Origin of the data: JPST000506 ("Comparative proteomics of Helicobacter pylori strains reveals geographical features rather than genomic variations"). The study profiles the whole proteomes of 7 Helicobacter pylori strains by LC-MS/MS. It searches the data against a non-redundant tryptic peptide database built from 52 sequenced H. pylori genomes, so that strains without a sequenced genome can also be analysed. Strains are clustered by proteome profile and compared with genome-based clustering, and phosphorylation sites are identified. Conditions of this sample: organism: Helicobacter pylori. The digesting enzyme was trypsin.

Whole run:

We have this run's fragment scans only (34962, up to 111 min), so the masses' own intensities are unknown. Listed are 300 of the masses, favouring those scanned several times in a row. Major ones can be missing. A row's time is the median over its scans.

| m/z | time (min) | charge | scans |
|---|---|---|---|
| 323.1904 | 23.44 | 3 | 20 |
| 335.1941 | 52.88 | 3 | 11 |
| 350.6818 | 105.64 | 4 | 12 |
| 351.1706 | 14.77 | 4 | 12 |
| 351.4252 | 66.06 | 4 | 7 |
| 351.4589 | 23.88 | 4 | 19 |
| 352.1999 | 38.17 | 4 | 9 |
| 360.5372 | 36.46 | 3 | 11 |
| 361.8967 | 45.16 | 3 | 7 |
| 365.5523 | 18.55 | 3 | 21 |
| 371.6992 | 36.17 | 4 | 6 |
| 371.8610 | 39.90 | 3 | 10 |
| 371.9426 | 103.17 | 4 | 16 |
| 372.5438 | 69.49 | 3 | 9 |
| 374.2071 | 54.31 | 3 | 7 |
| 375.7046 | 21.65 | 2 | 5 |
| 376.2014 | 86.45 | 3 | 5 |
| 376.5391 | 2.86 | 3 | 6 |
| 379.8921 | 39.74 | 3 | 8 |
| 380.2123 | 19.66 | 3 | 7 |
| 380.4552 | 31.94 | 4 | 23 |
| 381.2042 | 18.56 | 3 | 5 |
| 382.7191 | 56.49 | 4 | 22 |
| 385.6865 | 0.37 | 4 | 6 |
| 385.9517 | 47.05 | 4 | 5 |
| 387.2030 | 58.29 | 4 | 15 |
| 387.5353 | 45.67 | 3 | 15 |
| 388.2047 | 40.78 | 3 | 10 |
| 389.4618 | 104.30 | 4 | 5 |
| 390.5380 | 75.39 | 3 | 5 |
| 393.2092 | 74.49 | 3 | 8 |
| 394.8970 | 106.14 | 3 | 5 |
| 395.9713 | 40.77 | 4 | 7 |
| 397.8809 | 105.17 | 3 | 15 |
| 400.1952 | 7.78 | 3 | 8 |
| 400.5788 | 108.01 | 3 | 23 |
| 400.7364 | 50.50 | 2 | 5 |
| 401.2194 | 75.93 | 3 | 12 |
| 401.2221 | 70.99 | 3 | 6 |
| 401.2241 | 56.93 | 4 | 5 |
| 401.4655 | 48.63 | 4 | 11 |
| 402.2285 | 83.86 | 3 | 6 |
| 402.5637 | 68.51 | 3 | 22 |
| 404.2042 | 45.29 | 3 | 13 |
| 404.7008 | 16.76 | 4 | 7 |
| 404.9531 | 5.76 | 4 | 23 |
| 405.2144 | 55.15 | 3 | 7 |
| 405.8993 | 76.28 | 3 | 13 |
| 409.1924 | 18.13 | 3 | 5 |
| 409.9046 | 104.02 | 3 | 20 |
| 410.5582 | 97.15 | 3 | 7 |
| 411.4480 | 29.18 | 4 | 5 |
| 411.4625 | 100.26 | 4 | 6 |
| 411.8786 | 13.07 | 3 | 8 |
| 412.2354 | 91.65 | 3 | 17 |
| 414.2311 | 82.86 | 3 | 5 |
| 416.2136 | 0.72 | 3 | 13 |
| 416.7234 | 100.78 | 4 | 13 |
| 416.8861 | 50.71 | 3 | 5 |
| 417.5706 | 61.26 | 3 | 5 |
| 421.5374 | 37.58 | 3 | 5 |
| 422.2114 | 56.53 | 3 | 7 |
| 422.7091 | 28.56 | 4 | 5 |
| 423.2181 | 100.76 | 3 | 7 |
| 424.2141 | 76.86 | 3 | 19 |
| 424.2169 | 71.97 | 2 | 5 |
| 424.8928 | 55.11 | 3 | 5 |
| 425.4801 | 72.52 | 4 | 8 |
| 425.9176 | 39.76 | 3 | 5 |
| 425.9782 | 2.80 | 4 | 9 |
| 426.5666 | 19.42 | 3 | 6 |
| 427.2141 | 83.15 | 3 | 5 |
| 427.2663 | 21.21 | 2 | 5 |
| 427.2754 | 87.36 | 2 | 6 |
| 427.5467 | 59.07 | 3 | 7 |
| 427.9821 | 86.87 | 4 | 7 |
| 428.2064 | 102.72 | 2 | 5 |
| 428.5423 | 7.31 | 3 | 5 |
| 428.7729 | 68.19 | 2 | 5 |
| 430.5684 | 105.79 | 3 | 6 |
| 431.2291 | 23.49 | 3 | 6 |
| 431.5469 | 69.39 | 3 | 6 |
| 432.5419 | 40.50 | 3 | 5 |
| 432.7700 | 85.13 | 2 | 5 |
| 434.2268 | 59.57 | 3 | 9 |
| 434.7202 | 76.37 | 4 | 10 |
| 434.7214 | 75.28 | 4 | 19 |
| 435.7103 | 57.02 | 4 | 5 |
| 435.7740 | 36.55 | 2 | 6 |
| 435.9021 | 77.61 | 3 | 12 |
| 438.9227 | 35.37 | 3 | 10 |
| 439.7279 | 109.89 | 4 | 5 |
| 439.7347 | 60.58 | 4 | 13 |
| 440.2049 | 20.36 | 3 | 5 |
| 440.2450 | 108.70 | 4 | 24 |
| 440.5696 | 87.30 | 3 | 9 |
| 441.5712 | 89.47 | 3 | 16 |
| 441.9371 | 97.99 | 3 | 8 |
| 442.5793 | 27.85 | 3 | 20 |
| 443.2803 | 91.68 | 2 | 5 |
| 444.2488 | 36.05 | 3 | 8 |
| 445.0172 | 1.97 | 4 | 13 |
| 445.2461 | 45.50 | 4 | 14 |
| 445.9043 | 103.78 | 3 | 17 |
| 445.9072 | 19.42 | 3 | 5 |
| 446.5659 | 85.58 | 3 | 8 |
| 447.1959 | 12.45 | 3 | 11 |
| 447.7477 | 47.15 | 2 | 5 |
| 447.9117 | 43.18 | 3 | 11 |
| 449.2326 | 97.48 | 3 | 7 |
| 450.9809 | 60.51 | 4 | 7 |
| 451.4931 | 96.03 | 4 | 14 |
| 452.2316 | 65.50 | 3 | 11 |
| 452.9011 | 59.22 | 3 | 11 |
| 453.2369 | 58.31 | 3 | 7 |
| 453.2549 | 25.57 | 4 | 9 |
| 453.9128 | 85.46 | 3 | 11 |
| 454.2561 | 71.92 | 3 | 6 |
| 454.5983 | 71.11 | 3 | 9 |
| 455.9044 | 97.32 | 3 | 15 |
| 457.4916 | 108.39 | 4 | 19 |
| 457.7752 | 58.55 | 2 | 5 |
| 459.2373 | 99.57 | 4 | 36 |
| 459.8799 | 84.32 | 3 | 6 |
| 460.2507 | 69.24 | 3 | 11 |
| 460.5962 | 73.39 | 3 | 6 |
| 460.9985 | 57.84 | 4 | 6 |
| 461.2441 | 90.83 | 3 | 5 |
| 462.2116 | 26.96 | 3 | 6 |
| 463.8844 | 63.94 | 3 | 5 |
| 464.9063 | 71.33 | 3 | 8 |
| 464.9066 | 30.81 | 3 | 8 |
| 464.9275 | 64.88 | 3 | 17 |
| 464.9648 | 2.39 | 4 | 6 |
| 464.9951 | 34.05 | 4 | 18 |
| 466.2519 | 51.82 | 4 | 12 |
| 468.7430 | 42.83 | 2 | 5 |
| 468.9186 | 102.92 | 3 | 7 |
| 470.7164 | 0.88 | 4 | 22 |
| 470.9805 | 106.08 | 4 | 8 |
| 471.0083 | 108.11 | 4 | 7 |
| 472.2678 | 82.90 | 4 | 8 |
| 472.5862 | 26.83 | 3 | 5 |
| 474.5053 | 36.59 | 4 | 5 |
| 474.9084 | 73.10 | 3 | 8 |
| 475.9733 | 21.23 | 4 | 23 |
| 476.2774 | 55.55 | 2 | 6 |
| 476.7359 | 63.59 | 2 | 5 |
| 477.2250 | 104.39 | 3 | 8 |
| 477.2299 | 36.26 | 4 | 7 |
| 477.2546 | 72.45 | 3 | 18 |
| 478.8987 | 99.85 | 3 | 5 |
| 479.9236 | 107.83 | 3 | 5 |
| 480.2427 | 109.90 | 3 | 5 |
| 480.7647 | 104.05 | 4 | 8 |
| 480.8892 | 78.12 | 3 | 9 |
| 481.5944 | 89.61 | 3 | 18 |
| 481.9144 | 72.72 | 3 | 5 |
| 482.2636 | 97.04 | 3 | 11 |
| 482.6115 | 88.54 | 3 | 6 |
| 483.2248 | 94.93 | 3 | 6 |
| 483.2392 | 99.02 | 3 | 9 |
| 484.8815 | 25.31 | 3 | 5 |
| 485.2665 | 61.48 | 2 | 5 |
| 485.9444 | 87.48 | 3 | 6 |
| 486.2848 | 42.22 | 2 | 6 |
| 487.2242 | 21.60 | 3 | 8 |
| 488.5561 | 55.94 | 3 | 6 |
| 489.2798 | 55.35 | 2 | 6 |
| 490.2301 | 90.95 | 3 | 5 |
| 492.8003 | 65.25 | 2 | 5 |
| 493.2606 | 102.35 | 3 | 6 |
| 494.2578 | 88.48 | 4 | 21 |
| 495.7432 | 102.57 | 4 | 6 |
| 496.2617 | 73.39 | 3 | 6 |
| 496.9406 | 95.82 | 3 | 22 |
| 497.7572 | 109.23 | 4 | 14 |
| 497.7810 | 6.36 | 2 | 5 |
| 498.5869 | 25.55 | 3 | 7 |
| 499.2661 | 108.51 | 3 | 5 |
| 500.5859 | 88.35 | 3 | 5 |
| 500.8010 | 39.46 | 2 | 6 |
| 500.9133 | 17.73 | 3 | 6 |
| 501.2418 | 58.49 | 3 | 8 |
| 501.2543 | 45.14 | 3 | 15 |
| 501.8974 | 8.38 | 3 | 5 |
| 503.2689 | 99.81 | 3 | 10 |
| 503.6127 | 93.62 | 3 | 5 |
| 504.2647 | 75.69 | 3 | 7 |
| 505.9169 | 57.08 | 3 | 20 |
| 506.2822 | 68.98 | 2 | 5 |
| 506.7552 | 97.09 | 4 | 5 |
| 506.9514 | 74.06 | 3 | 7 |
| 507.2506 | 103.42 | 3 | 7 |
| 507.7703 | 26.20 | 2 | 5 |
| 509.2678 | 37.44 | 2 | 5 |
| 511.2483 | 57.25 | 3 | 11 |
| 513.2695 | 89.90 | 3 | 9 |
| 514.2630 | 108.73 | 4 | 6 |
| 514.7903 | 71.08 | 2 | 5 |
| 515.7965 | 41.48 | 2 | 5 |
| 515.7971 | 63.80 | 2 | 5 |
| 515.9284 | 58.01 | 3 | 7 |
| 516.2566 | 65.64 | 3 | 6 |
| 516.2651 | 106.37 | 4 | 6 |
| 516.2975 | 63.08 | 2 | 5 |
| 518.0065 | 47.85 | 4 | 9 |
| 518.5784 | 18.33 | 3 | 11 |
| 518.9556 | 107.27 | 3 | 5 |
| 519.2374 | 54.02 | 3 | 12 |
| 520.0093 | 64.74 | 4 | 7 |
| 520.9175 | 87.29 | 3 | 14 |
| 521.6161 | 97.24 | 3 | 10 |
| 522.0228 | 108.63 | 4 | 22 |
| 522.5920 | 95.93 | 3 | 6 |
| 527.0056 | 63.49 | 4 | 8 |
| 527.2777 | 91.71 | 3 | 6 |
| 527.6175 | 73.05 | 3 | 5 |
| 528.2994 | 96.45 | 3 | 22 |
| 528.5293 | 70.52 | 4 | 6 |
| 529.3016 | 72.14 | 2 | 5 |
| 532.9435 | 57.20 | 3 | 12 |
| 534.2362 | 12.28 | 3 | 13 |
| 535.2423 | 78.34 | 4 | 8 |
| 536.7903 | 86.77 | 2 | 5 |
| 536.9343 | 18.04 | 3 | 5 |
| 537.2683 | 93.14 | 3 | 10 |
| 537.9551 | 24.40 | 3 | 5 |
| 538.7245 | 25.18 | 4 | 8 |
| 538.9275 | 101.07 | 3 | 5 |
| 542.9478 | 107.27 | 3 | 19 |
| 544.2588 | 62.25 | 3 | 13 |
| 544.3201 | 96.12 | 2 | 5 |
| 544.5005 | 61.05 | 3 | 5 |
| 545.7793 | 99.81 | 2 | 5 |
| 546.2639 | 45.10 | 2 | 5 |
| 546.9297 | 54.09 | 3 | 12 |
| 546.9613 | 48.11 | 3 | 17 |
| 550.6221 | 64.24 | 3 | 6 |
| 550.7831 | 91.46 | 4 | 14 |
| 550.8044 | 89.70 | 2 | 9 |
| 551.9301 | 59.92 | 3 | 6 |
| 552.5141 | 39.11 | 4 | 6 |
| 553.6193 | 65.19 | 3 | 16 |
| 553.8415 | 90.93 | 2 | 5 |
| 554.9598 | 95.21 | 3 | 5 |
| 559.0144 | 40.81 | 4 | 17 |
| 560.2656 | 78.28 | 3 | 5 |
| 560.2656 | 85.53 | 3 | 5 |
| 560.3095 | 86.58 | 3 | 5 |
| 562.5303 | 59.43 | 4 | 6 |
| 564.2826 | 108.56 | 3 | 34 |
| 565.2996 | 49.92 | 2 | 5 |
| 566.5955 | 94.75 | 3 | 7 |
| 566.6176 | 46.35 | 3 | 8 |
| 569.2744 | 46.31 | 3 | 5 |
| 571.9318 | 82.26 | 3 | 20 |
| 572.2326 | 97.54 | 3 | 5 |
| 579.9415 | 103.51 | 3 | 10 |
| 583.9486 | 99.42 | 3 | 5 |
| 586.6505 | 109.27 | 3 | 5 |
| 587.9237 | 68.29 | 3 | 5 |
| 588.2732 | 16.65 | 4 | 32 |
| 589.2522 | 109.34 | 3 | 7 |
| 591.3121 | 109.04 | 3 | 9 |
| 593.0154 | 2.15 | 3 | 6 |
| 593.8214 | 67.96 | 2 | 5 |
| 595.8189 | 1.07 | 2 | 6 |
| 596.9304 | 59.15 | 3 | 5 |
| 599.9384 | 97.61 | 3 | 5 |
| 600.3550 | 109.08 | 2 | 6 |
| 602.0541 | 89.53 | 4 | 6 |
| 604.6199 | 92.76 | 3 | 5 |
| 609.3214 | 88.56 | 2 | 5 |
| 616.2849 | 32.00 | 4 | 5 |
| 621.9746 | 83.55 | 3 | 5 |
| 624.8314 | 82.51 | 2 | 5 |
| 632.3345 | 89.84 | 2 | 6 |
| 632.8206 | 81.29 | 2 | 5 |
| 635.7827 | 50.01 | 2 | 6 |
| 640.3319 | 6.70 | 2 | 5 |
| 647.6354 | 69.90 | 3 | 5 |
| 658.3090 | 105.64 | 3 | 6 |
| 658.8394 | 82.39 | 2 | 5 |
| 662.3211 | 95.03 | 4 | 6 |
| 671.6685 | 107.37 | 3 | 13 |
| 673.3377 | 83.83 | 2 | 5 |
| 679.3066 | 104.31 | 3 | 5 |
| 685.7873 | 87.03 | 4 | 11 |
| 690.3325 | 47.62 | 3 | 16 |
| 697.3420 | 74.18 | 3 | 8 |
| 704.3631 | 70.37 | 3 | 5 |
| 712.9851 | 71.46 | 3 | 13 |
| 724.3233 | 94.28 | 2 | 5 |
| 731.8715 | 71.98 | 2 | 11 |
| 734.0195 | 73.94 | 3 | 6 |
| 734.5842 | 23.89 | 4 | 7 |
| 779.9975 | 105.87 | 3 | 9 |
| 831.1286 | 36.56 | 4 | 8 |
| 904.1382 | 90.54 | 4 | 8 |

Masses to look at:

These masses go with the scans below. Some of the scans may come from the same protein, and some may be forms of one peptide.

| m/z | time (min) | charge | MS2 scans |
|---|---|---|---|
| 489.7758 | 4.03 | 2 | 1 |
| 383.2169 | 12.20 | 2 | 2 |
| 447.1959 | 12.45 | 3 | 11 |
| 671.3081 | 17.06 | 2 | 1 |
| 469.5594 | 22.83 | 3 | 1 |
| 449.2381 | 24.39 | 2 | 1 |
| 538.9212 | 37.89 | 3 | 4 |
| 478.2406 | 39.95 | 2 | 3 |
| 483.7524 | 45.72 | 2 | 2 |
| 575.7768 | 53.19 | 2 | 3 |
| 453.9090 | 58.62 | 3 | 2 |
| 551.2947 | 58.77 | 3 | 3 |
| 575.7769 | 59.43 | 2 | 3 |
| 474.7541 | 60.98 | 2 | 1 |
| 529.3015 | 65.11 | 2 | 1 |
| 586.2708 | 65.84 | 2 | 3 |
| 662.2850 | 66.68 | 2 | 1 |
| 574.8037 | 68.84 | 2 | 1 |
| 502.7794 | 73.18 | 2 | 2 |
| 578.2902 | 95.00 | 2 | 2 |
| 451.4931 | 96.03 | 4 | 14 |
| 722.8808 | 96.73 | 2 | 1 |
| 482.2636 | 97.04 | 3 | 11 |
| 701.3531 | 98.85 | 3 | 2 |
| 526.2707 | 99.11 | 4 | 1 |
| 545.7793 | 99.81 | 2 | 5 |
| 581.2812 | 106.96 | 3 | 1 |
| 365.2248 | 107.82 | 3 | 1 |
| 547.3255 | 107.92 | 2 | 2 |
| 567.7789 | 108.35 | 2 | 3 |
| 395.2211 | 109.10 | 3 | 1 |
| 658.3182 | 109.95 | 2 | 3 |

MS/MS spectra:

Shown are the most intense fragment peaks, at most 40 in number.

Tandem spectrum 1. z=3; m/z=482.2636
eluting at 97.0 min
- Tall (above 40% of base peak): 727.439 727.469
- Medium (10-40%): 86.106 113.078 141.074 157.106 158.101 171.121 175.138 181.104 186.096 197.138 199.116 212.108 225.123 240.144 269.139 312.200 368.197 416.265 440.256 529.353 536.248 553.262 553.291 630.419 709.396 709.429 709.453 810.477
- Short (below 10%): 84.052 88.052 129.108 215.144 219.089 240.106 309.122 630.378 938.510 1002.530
Marked peaks:
| m/z | ion |
|---|---|
| 416.265 | y3 |
| 529.353 | y4 |
| 727.439 | y6 |
| 1002.530 | y9 |
| 709.429 | y6-H2O |
| 553.262 | b7-H2O |
Peptide call: NATGVGAM[Oxidation]PTIQIR
Certainty: fairly high
Competing matches: none
Protein: TonB-dependent receptor family protein (F7218_02790, A0A7K1NZE2)

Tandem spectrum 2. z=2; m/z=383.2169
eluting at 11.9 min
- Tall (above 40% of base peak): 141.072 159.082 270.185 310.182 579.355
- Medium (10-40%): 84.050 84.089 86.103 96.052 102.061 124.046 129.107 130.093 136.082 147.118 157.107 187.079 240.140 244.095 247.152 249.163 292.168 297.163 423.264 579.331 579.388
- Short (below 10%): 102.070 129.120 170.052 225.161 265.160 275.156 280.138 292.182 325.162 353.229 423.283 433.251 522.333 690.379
Marked peaks:
| m/z | ion |
|---|---|
| 310.182 | y2 |
| 423.264 | y3 |
| 522.333 | y4 |
| 579.355 | y5 |
| 244.095 | b3 |
| 292.168 | y2-H2O |
| 270.185 | internal GVL |
| 433.251 | internal GVLY |
Peptide call: GEGVLYK
Certainty: high
Competing matches: none
Protein: UPF0174 protein HP_1588 (HP_1588, O26107) (or a close relative)

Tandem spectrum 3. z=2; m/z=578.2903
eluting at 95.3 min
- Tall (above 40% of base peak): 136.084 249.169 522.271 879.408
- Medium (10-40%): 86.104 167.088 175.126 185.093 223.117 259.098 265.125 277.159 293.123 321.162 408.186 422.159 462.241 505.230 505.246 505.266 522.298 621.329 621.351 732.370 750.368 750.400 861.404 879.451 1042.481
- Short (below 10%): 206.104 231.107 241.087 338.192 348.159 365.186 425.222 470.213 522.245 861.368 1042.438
Marked peaks:
| m/z | ion |
|---|---|
| 425.222 | y3 |
| 522.271 | y4 |
| 621.329 | y5 |
| 750.368 | y6 |
| 879.408 | y7 |
| 1042.481 | y8 |
| 277.159 | b2 |
| 321.162 | y2-NH3 |
| 408.186 | y3-NH3 |
| 505.246 | y4-NH3 |
| 732.370 | y6-H2O |
| 861.404 | y7-H2O |
Peptide call: LYEEVPSYR
Certainty: high
Competing matches: none
Protein: Catalase-related peroxidase (C2842_02530, A0AAC8MZX5)

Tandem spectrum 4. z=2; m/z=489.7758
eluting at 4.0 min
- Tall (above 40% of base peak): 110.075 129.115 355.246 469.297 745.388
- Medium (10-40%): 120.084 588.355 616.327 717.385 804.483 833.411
Marked peaks:
| m/z | ion |
|---|---|
| 355.246 | b3 |
| 469.297 | b4 |
| 745.388 | b6 |
| 129.115 | a1 |
Peptide call: RVVNFESK
Certainty: fairly high
Competing matches: none
Protein: AAA family ATPase (RGC53_06700, A0AAW8XGB3)

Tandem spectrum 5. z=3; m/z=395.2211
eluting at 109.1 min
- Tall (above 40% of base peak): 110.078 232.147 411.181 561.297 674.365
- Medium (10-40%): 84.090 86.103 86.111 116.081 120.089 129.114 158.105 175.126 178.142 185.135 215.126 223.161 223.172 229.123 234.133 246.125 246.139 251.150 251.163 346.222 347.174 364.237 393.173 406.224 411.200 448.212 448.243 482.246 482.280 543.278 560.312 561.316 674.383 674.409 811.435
Marked peaks:
| m/z | ion |
|---|---|
| 347.174 | y3 |
| 448.212 | y4 |
| 561.297 | y5 |
| 674.383 | y6 |
| 811.435 | y7 |
| 406.224 | y7++ |
| 543.278 | y5-H2O |
| 129.114 | imm. R |
Peptide call: VC[Carbamidomethyl]LHLITDGR
Certainty: high
Competing matches: none
Protein: 2,3-bisphosphoglycerate-independent phosphoglycerate mutase (gpmI, P56196)

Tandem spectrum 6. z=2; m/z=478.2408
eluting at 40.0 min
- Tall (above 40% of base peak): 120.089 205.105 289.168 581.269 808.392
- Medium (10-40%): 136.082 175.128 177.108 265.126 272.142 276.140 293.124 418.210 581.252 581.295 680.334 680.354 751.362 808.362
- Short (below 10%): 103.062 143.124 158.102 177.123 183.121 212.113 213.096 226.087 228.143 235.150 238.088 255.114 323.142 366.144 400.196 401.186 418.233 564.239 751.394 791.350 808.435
Marked peaks:
| m/z | ion |
|---|---|
| 418.210 | y3 |
| 581.269 | y4 |
| 680.334 | y5 |
| 751.362 | y6 |
| 808.392 | y7 |
| 400.196 | y3-H2O |
| 401.186 | y3-NH3 |
| 564.239 | y4-NH3 |
Peptide call: FGAVYENR
Certainty: high
Competing matches: none
Protein: TonB-dependent receptor family protein (F7218_02790, A0A7K1NZE2)

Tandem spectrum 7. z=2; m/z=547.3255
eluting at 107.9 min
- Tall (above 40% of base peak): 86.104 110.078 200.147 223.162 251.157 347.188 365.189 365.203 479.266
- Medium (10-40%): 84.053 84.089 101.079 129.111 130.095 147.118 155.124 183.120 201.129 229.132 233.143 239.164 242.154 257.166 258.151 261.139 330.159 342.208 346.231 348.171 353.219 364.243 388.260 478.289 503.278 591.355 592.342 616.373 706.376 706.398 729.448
Marked peaks:
| m/z | ion |
|---|---|
| 388.260 | y3 |
| 503.278 | y4 |
| 616.373 | y5 |
| 729.448 | y6 |
| 365.189 | b3 |
| 591.355 | b5 |
| 706.398 | b6 |
| 347.188 | b3-H2O |
| 348.171 | b3-NH3 |
Peptide call: NIHIIDLQK
Certainty: high
Competing matches: none
Protein: Small ribosomal subunit protein uS2 (rpsB, P56009)

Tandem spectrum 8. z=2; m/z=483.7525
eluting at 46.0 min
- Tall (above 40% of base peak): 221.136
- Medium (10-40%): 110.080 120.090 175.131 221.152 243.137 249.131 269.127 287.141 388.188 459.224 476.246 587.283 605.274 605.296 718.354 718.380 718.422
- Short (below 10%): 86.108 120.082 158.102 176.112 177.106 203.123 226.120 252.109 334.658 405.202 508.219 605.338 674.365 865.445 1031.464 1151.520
Marked peaks:
| m/z | ion |
|---|---|
| 405.202 | y3 |
| 476.246 | y4 |
| 605.296 | y5 |
| 718.380 | y6 |
| 865.445 | y7 |
| 388.188 | y3-NH3 |
| 459.224 | y4-NH3 |
| 587.283 | y5-H2O |
| 120.082 | imm. F |
Peptide call: TFIEATER
Certainty: high
Competing matches: none
Protein: Glycosyltransferase family 25 protein (HGK51_03035, A0ABD7CCV5)

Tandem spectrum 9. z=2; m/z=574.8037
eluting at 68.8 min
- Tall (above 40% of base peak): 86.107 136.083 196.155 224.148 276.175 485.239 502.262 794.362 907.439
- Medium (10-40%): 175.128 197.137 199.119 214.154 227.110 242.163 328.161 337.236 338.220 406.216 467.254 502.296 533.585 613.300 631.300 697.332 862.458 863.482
Marked peaks:
| m/z | ion |
|---|---|
| 502.262 | y4 |
| 631.300 | y5 |
| 794.362 | y6 |
| 907.439 | y7 |
| 485.239 | y4-NH3 |
| 613.300 | y5-H2O |
| 214.154 | a2 |
Peptide call: QIIYEPETR
Certainty: high
Competing matches: none
Protein: AAA family ATPase (RGC53_06700, A0AAW8XGB3)

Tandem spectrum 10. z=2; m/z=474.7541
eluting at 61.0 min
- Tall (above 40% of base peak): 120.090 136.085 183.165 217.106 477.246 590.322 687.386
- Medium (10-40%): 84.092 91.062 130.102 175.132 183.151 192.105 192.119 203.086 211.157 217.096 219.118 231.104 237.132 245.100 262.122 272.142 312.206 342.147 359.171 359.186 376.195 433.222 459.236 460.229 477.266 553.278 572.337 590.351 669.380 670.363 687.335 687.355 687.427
Marked peaks:
| m/z | ion |
|---|---|
| 376.195 | y3 |
| 477.246 | y4 |
| 590.322 | y5 |
| 687.386 | y6 |
| 262.122 | b2 |
| 359.171 | b3 |
| 459.236 | y4-H2O |
| 669.380 | y6-H2O |
| 670.363 | y6-NH3 |
| 342.147 | b3-NH3 |
Peptide call: FNPLTSNR
Certainty: high
Competing matches: none
Protein: CDP-diacylglycerol pyrophosphatase (cdh, A0ABD7CFA9)

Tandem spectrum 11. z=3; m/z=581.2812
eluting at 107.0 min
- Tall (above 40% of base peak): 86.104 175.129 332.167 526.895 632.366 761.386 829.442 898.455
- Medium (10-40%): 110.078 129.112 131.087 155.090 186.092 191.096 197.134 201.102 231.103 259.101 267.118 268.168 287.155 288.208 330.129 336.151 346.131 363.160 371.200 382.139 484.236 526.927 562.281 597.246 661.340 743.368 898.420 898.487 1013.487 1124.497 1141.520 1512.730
Marked peaks:
| m/z | ion |
|---|---|
| 288.208 | y2 |
| 632.366 | y5 |
| 761.386 | y6 |
| 898.455 | y7 |
| 1013.487 | y8 |
| 1141.520 | y9 |
| 1512.730 | y12 |
| 1124.497 | y9-NH3 |
| 330.129 | internal AEE |
| 382.139 | internal DHE |
Peptide call: ASAEEIQDHEC[Carbamidomethyl]AILR
Certainty: high
Competing matches: none
Protein: CDP-diacylglycerol pyrophosphatase (cdh, A0ABD7CFA9)

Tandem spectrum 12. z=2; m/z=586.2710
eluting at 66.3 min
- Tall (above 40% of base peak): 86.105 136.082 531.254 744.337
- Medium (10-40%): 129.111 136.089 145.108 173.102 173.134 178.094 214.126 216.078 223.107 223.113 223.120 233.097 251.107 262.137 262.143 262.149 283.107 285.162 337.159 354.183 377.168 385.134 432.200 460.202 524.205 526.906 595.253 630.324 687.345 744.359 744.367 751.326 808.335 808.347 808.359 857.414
Marked peaks:
| m/z | ion |
|---|---|
| 262.137 | y2 |
| 377.168 | y3 |
| 524.205 | y4 |
| 751.326 | y7 |
| 808.347 | y8 |
| 251.107 | b2 |
| 460.202 | y4-CH4SO |
| 630.324 | b7-H2O |
| 223.107 | a2 |
Peptide call: YSLGGVAM[Oxidation]DDK
Certainty: low
Competing matches: YSLGGVSMDDK (very low)
Another sequence also explains some of the peaks.
Protein: Catalase-related peroxidase (C2842_02530, A0AAC8MZX5), if the peptide is right

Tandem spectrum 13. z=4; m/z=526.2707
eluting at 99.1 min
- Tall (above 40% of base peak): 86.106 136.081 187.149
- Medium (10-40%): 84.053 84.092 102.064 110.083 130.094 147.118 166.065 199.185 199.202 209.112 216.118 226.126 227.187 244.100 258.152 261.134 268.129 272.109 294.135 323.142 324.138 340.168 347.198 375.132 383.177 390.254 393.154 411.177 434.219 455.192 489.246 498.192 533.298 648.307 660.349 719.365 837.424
Marked peaks:
| m/z | ion |
|---|---|
| 347.198 | y3 |
| 434.219 | y4 |
| 533.298 | y5 |
| 648.307 | y6 |
| 719.365 | y7 |
| 258.152 | y2-H2O |
| 199.185 | a2 |
Peptide call: IIYPQNETISSHADVSAEK
Certainty: medium
Competing matches: IIYPQNETISSHADASVEK (very low)
Another sequence also explains some of the peaks.
Protein: a variant or close relative of Nucleoside permease (HG562_05745, A0AAE7P5R4), if the peptide is right

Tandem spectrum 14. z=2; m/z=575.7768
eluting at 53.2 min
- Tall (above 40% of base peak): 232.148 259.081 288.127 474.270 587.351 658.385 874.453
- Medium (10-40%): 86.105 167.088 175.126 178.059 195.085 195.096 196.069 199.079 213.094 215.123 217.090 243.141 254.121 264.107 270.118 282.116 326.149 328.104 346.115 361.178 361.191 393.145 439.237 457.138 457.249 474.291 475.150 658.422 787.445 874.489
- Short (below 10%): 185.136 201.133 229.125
Marked peaks:
| m/z | ion |
|---|---|
| 361.178 | y3 |
| 474.270 | y4 |
| 587.351 | y5 |
| 658.385 | y6 |
| 787.445 | y7 |
| 874.453 | y8 |
| 457.249 | y4-NH3 |
| 475.150 | b4-H2O |
Peptide call: EM[Oxidation]SEAILEGR
Certainty: high
Competing matches: none
Protein: Small ribosomal subunit protein uS2 (rpsB, P56009)

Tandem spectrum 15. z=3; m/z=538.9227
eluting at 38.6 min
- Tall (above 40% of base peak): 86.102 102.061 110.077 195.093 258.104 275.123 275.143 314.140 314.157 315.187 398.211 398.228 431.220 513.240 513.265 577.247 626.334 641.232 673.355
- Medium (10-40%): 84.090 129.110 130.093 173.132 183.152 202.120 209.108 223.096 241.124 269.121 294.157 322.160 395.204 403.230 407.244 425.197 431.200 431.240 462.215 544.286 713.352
Marked peaks:
| m/z | ion |
|---|---|
| 322.160 | y2 |
| 641.232 | y5 |
| 275.123 | b2 |
| 431.220 | b4 |
| 462.215 | y4-CH4SO |
| 314.140 | b3-H2O |
Peptide call: HHGVIETSLDM[Oxidation]GM[Oxidation]R
Certainty: fairly high
Competing matches: none
Protein: Small ribosomal subunit protein bS6 (rpsF, P56013)

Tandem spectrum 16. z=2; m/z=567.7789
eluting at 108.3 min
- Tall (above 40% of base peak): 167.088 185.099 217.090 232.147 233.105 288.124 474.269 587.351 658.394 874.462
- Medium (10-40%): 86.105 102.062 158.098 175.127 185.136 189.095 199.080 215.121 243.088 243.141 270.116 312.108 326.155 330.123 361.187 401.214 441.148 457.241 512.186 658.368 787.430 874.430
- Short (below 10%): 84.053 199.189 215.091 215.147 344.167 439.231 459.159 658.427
Relative to scan 14, the neutral mass is about 16.00 Da lighter. The peaks in common include scan 14's y3, y4, y5, y6, y7 and y8.
Marked peaks:
| m/z | ion |
|---|---|
| 361.187 | y3 |
| 474.269 | y4 |
| 587.351 | y5 |
| 658.394 | y6 |
| 787.430 | y7 |
| 874.462 | y8 |
| 457.241 | y4-NH3 |
| 459.159 | b4-H2O |
Peptide call: EMSEAILEGR
Certainty: high
Competing matches: none
Protein: Small ribosomal subunit protein uS2 (rpsB, P56009)

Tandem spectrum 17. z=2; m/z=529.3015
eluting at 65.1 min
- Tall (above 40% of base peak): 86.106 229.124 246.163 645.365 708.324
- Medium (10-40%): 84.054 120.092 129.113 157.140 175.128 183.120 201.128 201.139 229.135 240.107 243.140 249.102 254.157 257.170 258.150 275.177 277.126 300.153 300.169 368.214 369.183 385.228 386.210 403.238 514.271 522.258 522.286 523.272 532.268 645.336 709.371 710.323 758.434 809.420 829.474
Marked peaks:
| m/z | ion |
|---|---|
| 532.268 | y4 |
| 758.434 | y6 |
| 829.474 | y7 |
| 300.153 | b3 |
Peptide call: IDALLEQQK
Certainty: high
Competing matches: none
Protein: Helix-turn-helix domain-containing protein (DB721_00995, A0A1W0VM24)

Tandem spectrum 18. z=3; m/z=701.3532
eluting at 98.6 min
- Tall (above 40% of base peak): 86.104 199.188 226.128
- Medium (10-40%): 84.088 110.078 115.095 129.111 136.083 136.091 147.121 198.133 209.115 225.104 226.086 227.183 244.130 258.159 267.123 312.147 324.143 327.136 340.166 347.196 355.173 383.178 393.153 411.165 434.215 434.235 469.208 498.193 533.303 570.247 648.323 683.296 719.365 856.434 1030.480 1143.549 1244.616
Marked peaks:
| m/z | ion |
|---|---|
| 347.196 | y3 |
| 533.303 | y5 |
| 648.323 | y6 |
| 719.365 | y7 |
| 1030.480 | y10 |
| 1143.549 | y11 |
| 1244.616 | y12 |
Peptide call: IIYPQNETISSHADVSAEK
Certainty: fairly high
Competing matches: none
Protein: a variant or close relative of Nucleoside permease (HG562_05745, A0AAE7P5R4)

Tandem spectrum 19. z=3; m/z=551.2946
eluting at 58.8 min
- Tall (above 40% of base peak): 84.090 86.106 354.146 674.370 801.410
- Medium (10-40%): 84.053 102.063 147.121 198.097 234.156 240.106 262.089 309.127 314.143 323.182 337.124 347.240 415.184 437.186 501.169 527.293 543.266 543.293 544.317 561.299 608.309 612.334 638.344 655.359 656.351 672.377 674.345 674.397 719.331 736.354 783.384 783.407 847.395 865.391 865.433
Marked peaks:
| m/z | ion |
|---|---|
| 608.309 | y5 |
| 736.354 | y6 |
| 865.391 | y7 |
| 561.299 | b5 |
| 674.370 | b6 |
| 719.331 | y6-NH3 |
| 801.410 | y7-CH4SO |
| 847.395 | y7-H2O |
| 638.344 | y11-H2O++ |
| 656.351 | b6-H2O |
Peptide call: KTETTLIEQNM[Oxidation]LSK
Certainty: fairly high
Competing matches: none
Protein: UPF0174 protein HP_1588 (HP_1588, O26107) (or a close relative)

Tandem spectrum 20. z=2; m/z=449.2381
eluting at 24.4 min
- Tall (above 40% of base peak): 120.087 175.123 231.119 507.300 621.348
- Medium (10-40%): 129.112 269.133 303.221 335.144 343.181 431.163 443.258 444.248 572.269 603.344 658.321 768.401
Marked peaks:
| m/z | ion |
|---|---|
| 507.300 | y4 |
| 621.348 | y5 |
| 768.401 | y6 |
| 431.163 | b4-NH3 |
| 129.112 | imm. R |
Peptide call: EFNGFKR
Certainty: high
Competing matches: none
Protein: a variant or close relative of 2,3-bisphosphoglycerate-independent phosphoglycerate mutase (gpmI, P56196)

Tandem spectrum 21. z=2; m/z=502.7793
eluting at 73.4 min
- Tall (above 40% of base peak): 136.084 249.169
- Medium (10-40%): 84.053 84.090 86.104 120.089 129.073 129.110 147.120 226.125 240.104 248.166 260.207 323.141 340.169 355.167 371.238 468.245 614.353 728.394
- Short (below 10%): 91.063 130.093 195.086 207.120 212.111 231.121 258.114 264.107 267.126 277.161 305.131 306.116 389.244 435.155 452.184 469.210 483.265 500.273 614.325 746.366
Marked peaks:
| m/z | ion |
|---|---|
| 389.244 | y3 |
| 614.353 | y5 |
| 728.394 | y6 |
| 500.273 | y4-NH3 |
Peptide call: YLNPQELK
Certainty: fairly high
Competing matches: none
Protein: Catalase-related peroxidase (C2842_02530, A0AAC8MZX5)

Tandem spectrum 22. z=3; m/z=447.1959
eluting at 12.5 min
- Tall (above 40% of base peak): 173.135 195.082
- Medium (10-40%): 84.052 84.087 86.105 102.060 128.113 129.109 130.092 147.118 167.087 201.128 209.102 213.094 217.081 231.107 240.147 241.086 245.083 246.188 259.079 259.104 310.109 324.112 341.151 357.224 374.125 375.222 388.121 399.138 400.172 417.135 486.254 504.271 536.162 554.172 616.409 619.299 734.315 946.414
Marked peaks:
| m/z | ion |
|---|---|
| 375.222 | y3 |
| 504.271 | y4 |
| 619.299 | y5 |
| 734.315 | y6 |
| 486.254 | y4-H2O |
Peptide call: SLEEM[Oxidation]DDEEVK
Certainty: fairly high
Competing matches: none
Protein: UPF0174 protein HP_1588 (HP_1588, O26107) (or a close relative)

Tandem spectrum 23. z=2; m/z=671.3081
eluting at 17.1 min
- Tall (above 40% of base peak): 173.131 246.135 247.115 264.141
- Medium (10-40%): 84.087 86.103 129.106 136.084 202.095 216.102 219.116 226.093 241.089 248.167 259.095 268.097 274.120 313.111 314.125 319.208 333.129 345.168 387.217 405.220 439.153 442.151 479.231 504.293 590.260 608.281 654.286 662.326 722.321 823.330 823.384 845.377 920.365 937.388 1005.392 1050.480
Marked peaks:
| m/z | ion |
|---|---|
| 248.167 | y2 |
| 479.231 | y4 |
| 608.281 | y5 |
| 722.321 | y6 |
| 823.384 | y7 |
| 937.388 | y8 |
| 1050.480 | y9 |
| 405.220 | b3 |
| 590.260 | y5-H2O |
| 920.365 | y8-NH3 |
| 274.120 | b2-H2O |
| 845.377 | b7-H2O |
| 1005.392 | b8-H2O |
| 264.141 | a2 |
Peptide call: QYLNTNEC[Carbamidomethyl]ATK
Certainty: high
Competing matches: none
Protein: TonB-dependent receptor family protein (F7218_02790, A0A7K1NZE2)

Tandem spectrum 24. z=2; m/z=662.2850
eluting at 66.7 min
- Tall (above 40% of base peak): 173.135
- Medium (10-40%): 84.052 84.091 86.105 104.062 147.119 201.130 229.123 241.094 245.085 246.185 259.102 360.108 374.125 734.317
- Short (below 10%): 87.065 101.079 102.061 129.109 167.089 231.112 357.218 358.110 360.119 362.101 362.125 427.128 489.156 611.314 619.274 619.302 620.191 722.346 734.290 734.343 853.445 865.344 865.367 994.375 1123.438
Marked peaks:
| m/z | ion |
|---|---|
| 246.185 | y2 |
| 619.302 | y5 |
| 734.317 | y6 |
| 865.367 | y7 |
| 1123.438 | y9 |
| 357.218 | y3-H2O |
Peptide call: SLEEMDDEEVK
Certainty: fairly high
Competing matches: none
Protein: UPF0174 protein HP_1588 (HP_1588, O26107) (or a close relative)

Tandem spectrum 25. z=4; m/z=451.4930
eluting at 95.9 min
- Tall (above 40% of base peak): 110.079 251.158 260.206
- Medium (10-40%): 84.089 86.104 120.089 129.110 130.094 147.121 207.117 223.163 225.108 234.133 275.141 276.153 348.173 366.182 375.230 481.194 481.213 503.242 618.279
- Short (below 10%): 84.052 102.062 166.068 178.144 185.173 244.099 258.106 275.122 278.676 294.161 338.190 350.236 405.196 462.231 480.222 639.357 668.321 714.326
Marked peaks: none made
Peptide call: no confident match

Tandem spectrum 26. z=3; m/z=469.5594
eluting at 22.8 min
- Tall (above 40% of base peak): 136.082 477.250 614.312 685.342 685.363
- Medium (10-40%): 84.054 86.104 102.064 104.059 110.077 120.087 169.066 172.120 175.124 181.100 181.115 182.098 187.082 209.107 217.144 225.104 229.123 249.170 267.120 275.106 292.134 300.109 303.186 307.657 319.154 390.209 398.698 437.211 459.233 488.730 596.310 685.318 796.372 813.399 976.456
Marked peaks:
| m/z | ion |
|---|---|
| 390.209 | y4 |
| 477.250 | y5 |
| 614.312 | y6 |
| 307.657 | y6++ |
| 685.342 | y7 |
| 813.399 | y8 |
| 976.456 | y9 |
| 488.730 | y9++ |
| 459.233 | y5-H2O |
| 796.372 | y8-NH3 |
Peptide call: EGMLYQAHSSGAR
Certainty: high
Competing matches: none
Protein: Heat-inducible transcription repressor HrcA (hrcA, A0A3N5CEB6)

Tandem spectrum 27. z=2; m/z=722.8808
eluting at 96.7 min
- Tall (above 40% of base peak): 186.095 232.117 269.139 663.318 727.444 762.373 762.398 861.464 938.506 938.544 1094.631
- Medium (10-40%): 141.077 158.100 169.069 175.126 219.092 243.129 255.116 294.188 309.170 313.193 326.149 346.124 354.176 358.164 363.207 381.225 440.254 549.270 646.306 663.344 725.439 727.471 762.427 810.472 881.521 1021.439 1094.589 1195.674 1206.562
Marked peaks:
| m/z | ion |
|---|---|
| 727.444 | y6 |
| 881.521 | y8-CH4SO |
| 938.544 | y9-CH4SO |
| 1094.631 | y11-CH4SO |
| 1195.674 | y12-CH4SO |
| 326.149 | b4-H2O |
Peptide call: NATGVGAM[Oxidation]PTIQIR
Certainty: low
Competing matches: none
Protein: TonB-dependent receptor family protein (F7218_02790, A0A7K1NZE2), if the peptide is right

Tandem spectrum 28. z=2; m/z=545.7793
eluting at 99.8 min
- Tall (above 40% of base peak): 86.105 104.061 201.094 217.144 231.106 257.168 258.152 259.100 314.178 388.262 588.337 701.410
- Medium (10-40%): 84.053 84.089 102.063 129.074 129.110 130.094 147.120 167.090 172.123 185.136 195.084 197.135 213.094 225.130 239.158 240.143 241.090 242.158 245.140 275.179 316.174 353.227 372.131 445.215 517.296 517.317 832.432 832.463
Marked peaks:
| m/z | ion |
|---|---|
| 388.262 | y3 |
| 517.296 | y4 |
| 588.337 | y5 |
| 701.410 | y6 |
| 832.463 | y7 |
Peptide call: EEMLAEIQK
Certainty: high
Competing matches: none
Protein: Small ribosomal subunit protein uS2 (rpsB, P56009)

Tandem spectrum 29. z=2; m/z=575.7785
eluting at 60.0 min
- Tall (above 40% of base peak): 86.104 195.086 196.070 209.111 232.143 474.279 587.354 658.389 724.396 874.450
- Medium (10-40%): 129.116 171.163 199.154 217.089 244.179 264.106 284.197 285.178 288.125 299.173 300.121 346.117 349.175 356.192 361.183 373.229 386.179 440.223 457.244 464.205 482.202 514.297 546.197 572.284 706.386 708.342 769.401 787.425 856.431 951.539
The same precursor as scan 14, but 7 min later. The peaks in common include scan 14's y3, y5, y6 and y8.
Marked peaks:
| m/z | ion |
|---|---|
| 232.143 | y2 |
| 361.183 | y3 |
| 587.354 | y5 |
| 658.389 | y6 |
| 787.425 | y7 |
| 874.450 | y8 |
| 457.244 | y4-NH3 |
| 285.178 | y5-H2O++ |
| 300.121 | b3-CH4SO |
| 546.197 | b5-H2O |
Peptide call: EM[Oxidation]SEAILEGR
Certainty: high
Competing matches: none
Protein: Small ribosomal subunit protein uS2 (rpsB, P56009)

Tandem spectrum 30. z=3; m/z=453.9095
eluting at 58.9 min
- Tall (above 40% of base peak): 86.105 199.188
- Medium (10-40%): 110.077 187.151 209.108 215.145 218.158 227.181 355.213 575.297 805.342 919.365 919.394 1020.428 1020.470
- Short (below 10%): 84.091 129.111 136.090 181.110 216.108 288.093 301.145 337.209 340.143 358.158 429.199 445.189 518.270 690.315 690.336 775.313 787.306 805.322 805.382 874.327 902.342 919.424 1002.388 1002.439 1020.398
Marked peaks:
| m/z | ion |
|---|---|
| 355.213 | y3 |
| 518.270 | y4 |
| 575.297 | y5 |
| 690.315 | y6 |
| 805.342 | y7 |
| 919.394 | y8 |
| 1020.428 | y9 |
| 1002.439 | y9-H2O |
Peptide call: ILLTNDDGYHAK
Certainty: high
Competing matches: none
Protein: 5'-nucleotidase SurE (surE, A0AB37UYU7)

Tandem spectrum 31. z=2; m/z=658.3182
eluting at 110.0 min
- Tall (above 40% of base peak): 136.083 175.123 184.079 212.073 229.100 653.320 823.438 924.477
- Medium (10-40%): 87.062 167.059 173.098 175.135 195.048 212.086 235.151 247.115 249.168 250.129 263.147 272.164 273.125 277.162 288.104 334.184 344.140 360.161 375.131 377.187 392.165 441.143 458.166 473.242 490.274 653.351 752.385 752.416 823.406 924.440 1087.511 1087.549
Marked peaks:
| m/z | ion |
|---|---|
| 653.320 | y5 |
| 752.385 | y6 |
| 823.438 | y7 |
| 924.477 | y8 |
| 1087.549 | y9 |
| 473.242 | y4-NH3 |
| 375.131 | b3-NH3 |
Peptide call: NNYTAVYLSDR
Certainty: high
Competing matches: none
Protein: TonB-dependent receptor family protein (F7218_02790, A0A7K1NZE2)

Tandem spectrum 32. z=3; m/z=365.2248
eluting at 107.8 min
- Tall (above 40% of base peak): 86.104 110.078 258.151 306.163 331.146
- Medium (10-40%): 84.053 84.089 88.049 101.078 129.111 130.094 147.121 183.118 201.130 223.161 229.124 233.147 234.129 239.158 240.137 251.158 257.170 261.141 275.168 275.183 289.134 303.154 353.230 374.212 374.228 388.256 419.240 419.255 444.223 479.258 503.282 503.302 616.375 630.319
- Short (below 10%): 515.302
Same neutral mass as scan 7, at another charge and at about the same time. Recurring here: scan 7's y3, y4 and y5.
Marked peaks:
| m/z | ion |
|---|---|
| 275.168 | y2 |
| 388.256 | y3 |
| 503.282 | y4 |
| 616.375 | y5 |
Peptide call: NIHIIDLQK
Certainty: fairly high
Competing matches: none
Protein: Small ribosomal subunit protein uS2 (rpsB, P56009)

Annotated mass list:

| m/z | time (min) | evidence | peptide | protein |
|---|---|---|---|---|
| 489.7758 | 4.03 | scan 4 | RVVNFESK | AAA family ATPase (A0AAW8XGB3) |
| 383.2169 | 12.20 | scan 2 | GEGVLYK | HP_1588 (or a close relative) |
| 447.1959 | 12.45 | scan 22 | SLEEM[Oxidation]DDEEVK | HP_1588 (or a close relative) |
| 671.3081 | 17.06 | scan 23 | QYLNTNEC[Carbamidomethyl]ATK | TonB-dependent receptor family protein (A0A7K1NZE2) |
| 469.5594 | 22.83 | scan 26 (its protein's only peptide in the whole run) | EGMLYQAHSSGAR | hrcA (rests on one peptide) |
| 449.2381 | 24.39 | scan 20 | EFNGFKR | a variant or close relative of gpmI |
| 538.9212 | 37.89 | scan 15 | HHGVIETSLDM[Oxidation]GM[Oxidation]R | rpsF |
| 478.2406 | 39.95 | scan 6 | FGAVYENR | TonB-dependent receptor family protein (A0A7K1NZE2) |
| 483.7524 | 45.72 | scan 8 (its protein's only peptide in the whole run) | TFIEATER | Glycosyltransferase family 25 protein (A0ABD7CCV5) (rests on one peptide) |
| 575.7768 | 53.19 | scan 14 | EM[Oxidation]SEAILEGR | rpsB |
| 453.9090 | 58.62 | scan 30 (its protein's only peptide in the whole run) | ILLTNDDGYHAK | surE (rests on one peptide) |
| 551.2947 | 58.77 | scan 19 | KTETTLIEQNM[Oxidation]LSK | HP_1588 (or a close relative) |
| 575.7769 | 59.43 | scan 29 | EM[Oxidation]SEAILEGR | rpsB |
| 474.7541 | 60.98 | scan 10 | FNPLTSNR | cdh |
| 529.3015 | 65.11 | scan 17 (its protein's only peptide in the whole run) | IDALLEQQK | Helix-turn-helix domain-containing protein (A0A1W0VM24) (rests on one peptide) |
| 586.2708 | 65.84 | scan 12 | YSLGGVAM[Oxidation]DDK (uncertain) | Catalase-related peroxidase (A0AAC8MZX5), if the peptide is right |
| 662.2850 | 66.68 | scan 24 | SLEEMDDEEVK | HP_1588 (or a close relative) |
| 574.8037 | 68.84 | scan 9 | QIIYEPETR | AAA family ATPase (A0AAW8XGB3) |
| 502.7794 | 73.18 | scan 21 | YLNPQELK | Catalase-related peroxidase (A0AAC8MZX5) |
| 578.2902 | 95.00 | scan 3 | LYEEVPSYR | Catalase-related peroxidase (A0AAC8MZX5) |
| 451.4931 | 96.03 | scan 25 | unknown | - |
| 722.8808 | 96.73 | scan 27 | NATGVGAM[Oxidation]PTIQIR (uncertain) | TonB-dependent receptor family protein (A0A7K1NZE2), if the peptide is right |
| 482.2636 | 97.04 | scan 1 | NATGVGAM[Oxidation]PTIQIR | TonB-dependent receptor family protein (A0A7K1NZE2) |
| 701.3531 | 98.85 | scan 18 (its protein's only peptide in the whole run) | IIYPQNETISSHADVSAEK | a variant or close relative of Nucleoside permease (A0AAE7P5R4) (rests on one peptide) |
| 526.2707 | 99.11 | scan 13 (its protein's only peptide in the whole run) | IIYPQNETISSHADVSAEK (uncertain) | a variant or close relative of Nucleoside permease (A0AAE7P5R4), if the peptide is right (rests on one peptide) |
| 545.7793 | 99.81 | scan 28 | EEMLAEIQK | rpsB |
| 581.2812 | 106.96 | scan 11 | ASAEEIQDHEC[Carbamidomethyl]AILR | cdh |
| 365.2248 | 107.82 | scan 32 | NIHIIDLQK | rpsB |
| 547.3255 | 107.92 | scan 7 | NIHIIDLQK | rpsB |
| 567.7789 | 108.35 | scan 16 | EMSEAILEGR | rpsB |
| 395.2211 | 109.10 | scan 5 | VC[Carbamidomethyl]LHLITDGR | gpmI |
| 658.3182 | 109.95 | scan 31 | NNYTAVYLSDR | TonB-dependent receptor family protein (A0A7K1NZE2) |

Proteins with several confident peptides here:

- Scans 1, 6, 23 and 31: 4 peptides of TonB-dependent receptor family protein (F7218_02790, A0A7K1NZE2). These scans cover residues 101-114, 327-334, 447-457 and 493-503 of its 841 residues. Scan 27 may belong here too.
- Scans 2, 19, 22 and 24: 3 peptides of UPF0174 protein HP_1588 (HP_1588, O26107). These scans cover residues 79-85, 102-115 and 120-130 of its 253 residues. Each could also come from a close relative.
- Scans 3 and 21: 2 peptides of Catalase-related peroxidase (C2842_02530, A0AAC8MZX5). These scans cover residues 148-156 and 206-213 of its 314 residues. Scan 12 may belong here too.
- Scans 4 and 9: 2 peptides of AAA family ATPase (RGC53_06700, A0AAW8XGB3). These scans cover residues 250-258 and 482-489 of its 875 residues.
- Scans 5 and 20: 2 peptides of 2,3-bisphosphoglycerate-independent phosphoglycerate mutase (gpmI, P56196) or of its close relatives.
- Scans 7, 14, 16, 28, 29 and 32: 3 peptides of Small ribosomal subunit protein uS2 (rpsB, P56009). These scans cover residues 35-43, 214-223 and 249-257 of its 264 residues.
- Scans 10 and 11: 2 peptides of CDP-diacylglycerol pyrophosphatase (cdh, A0ABD7CFA9). These scans cover residues 277-299 of its 299 residues.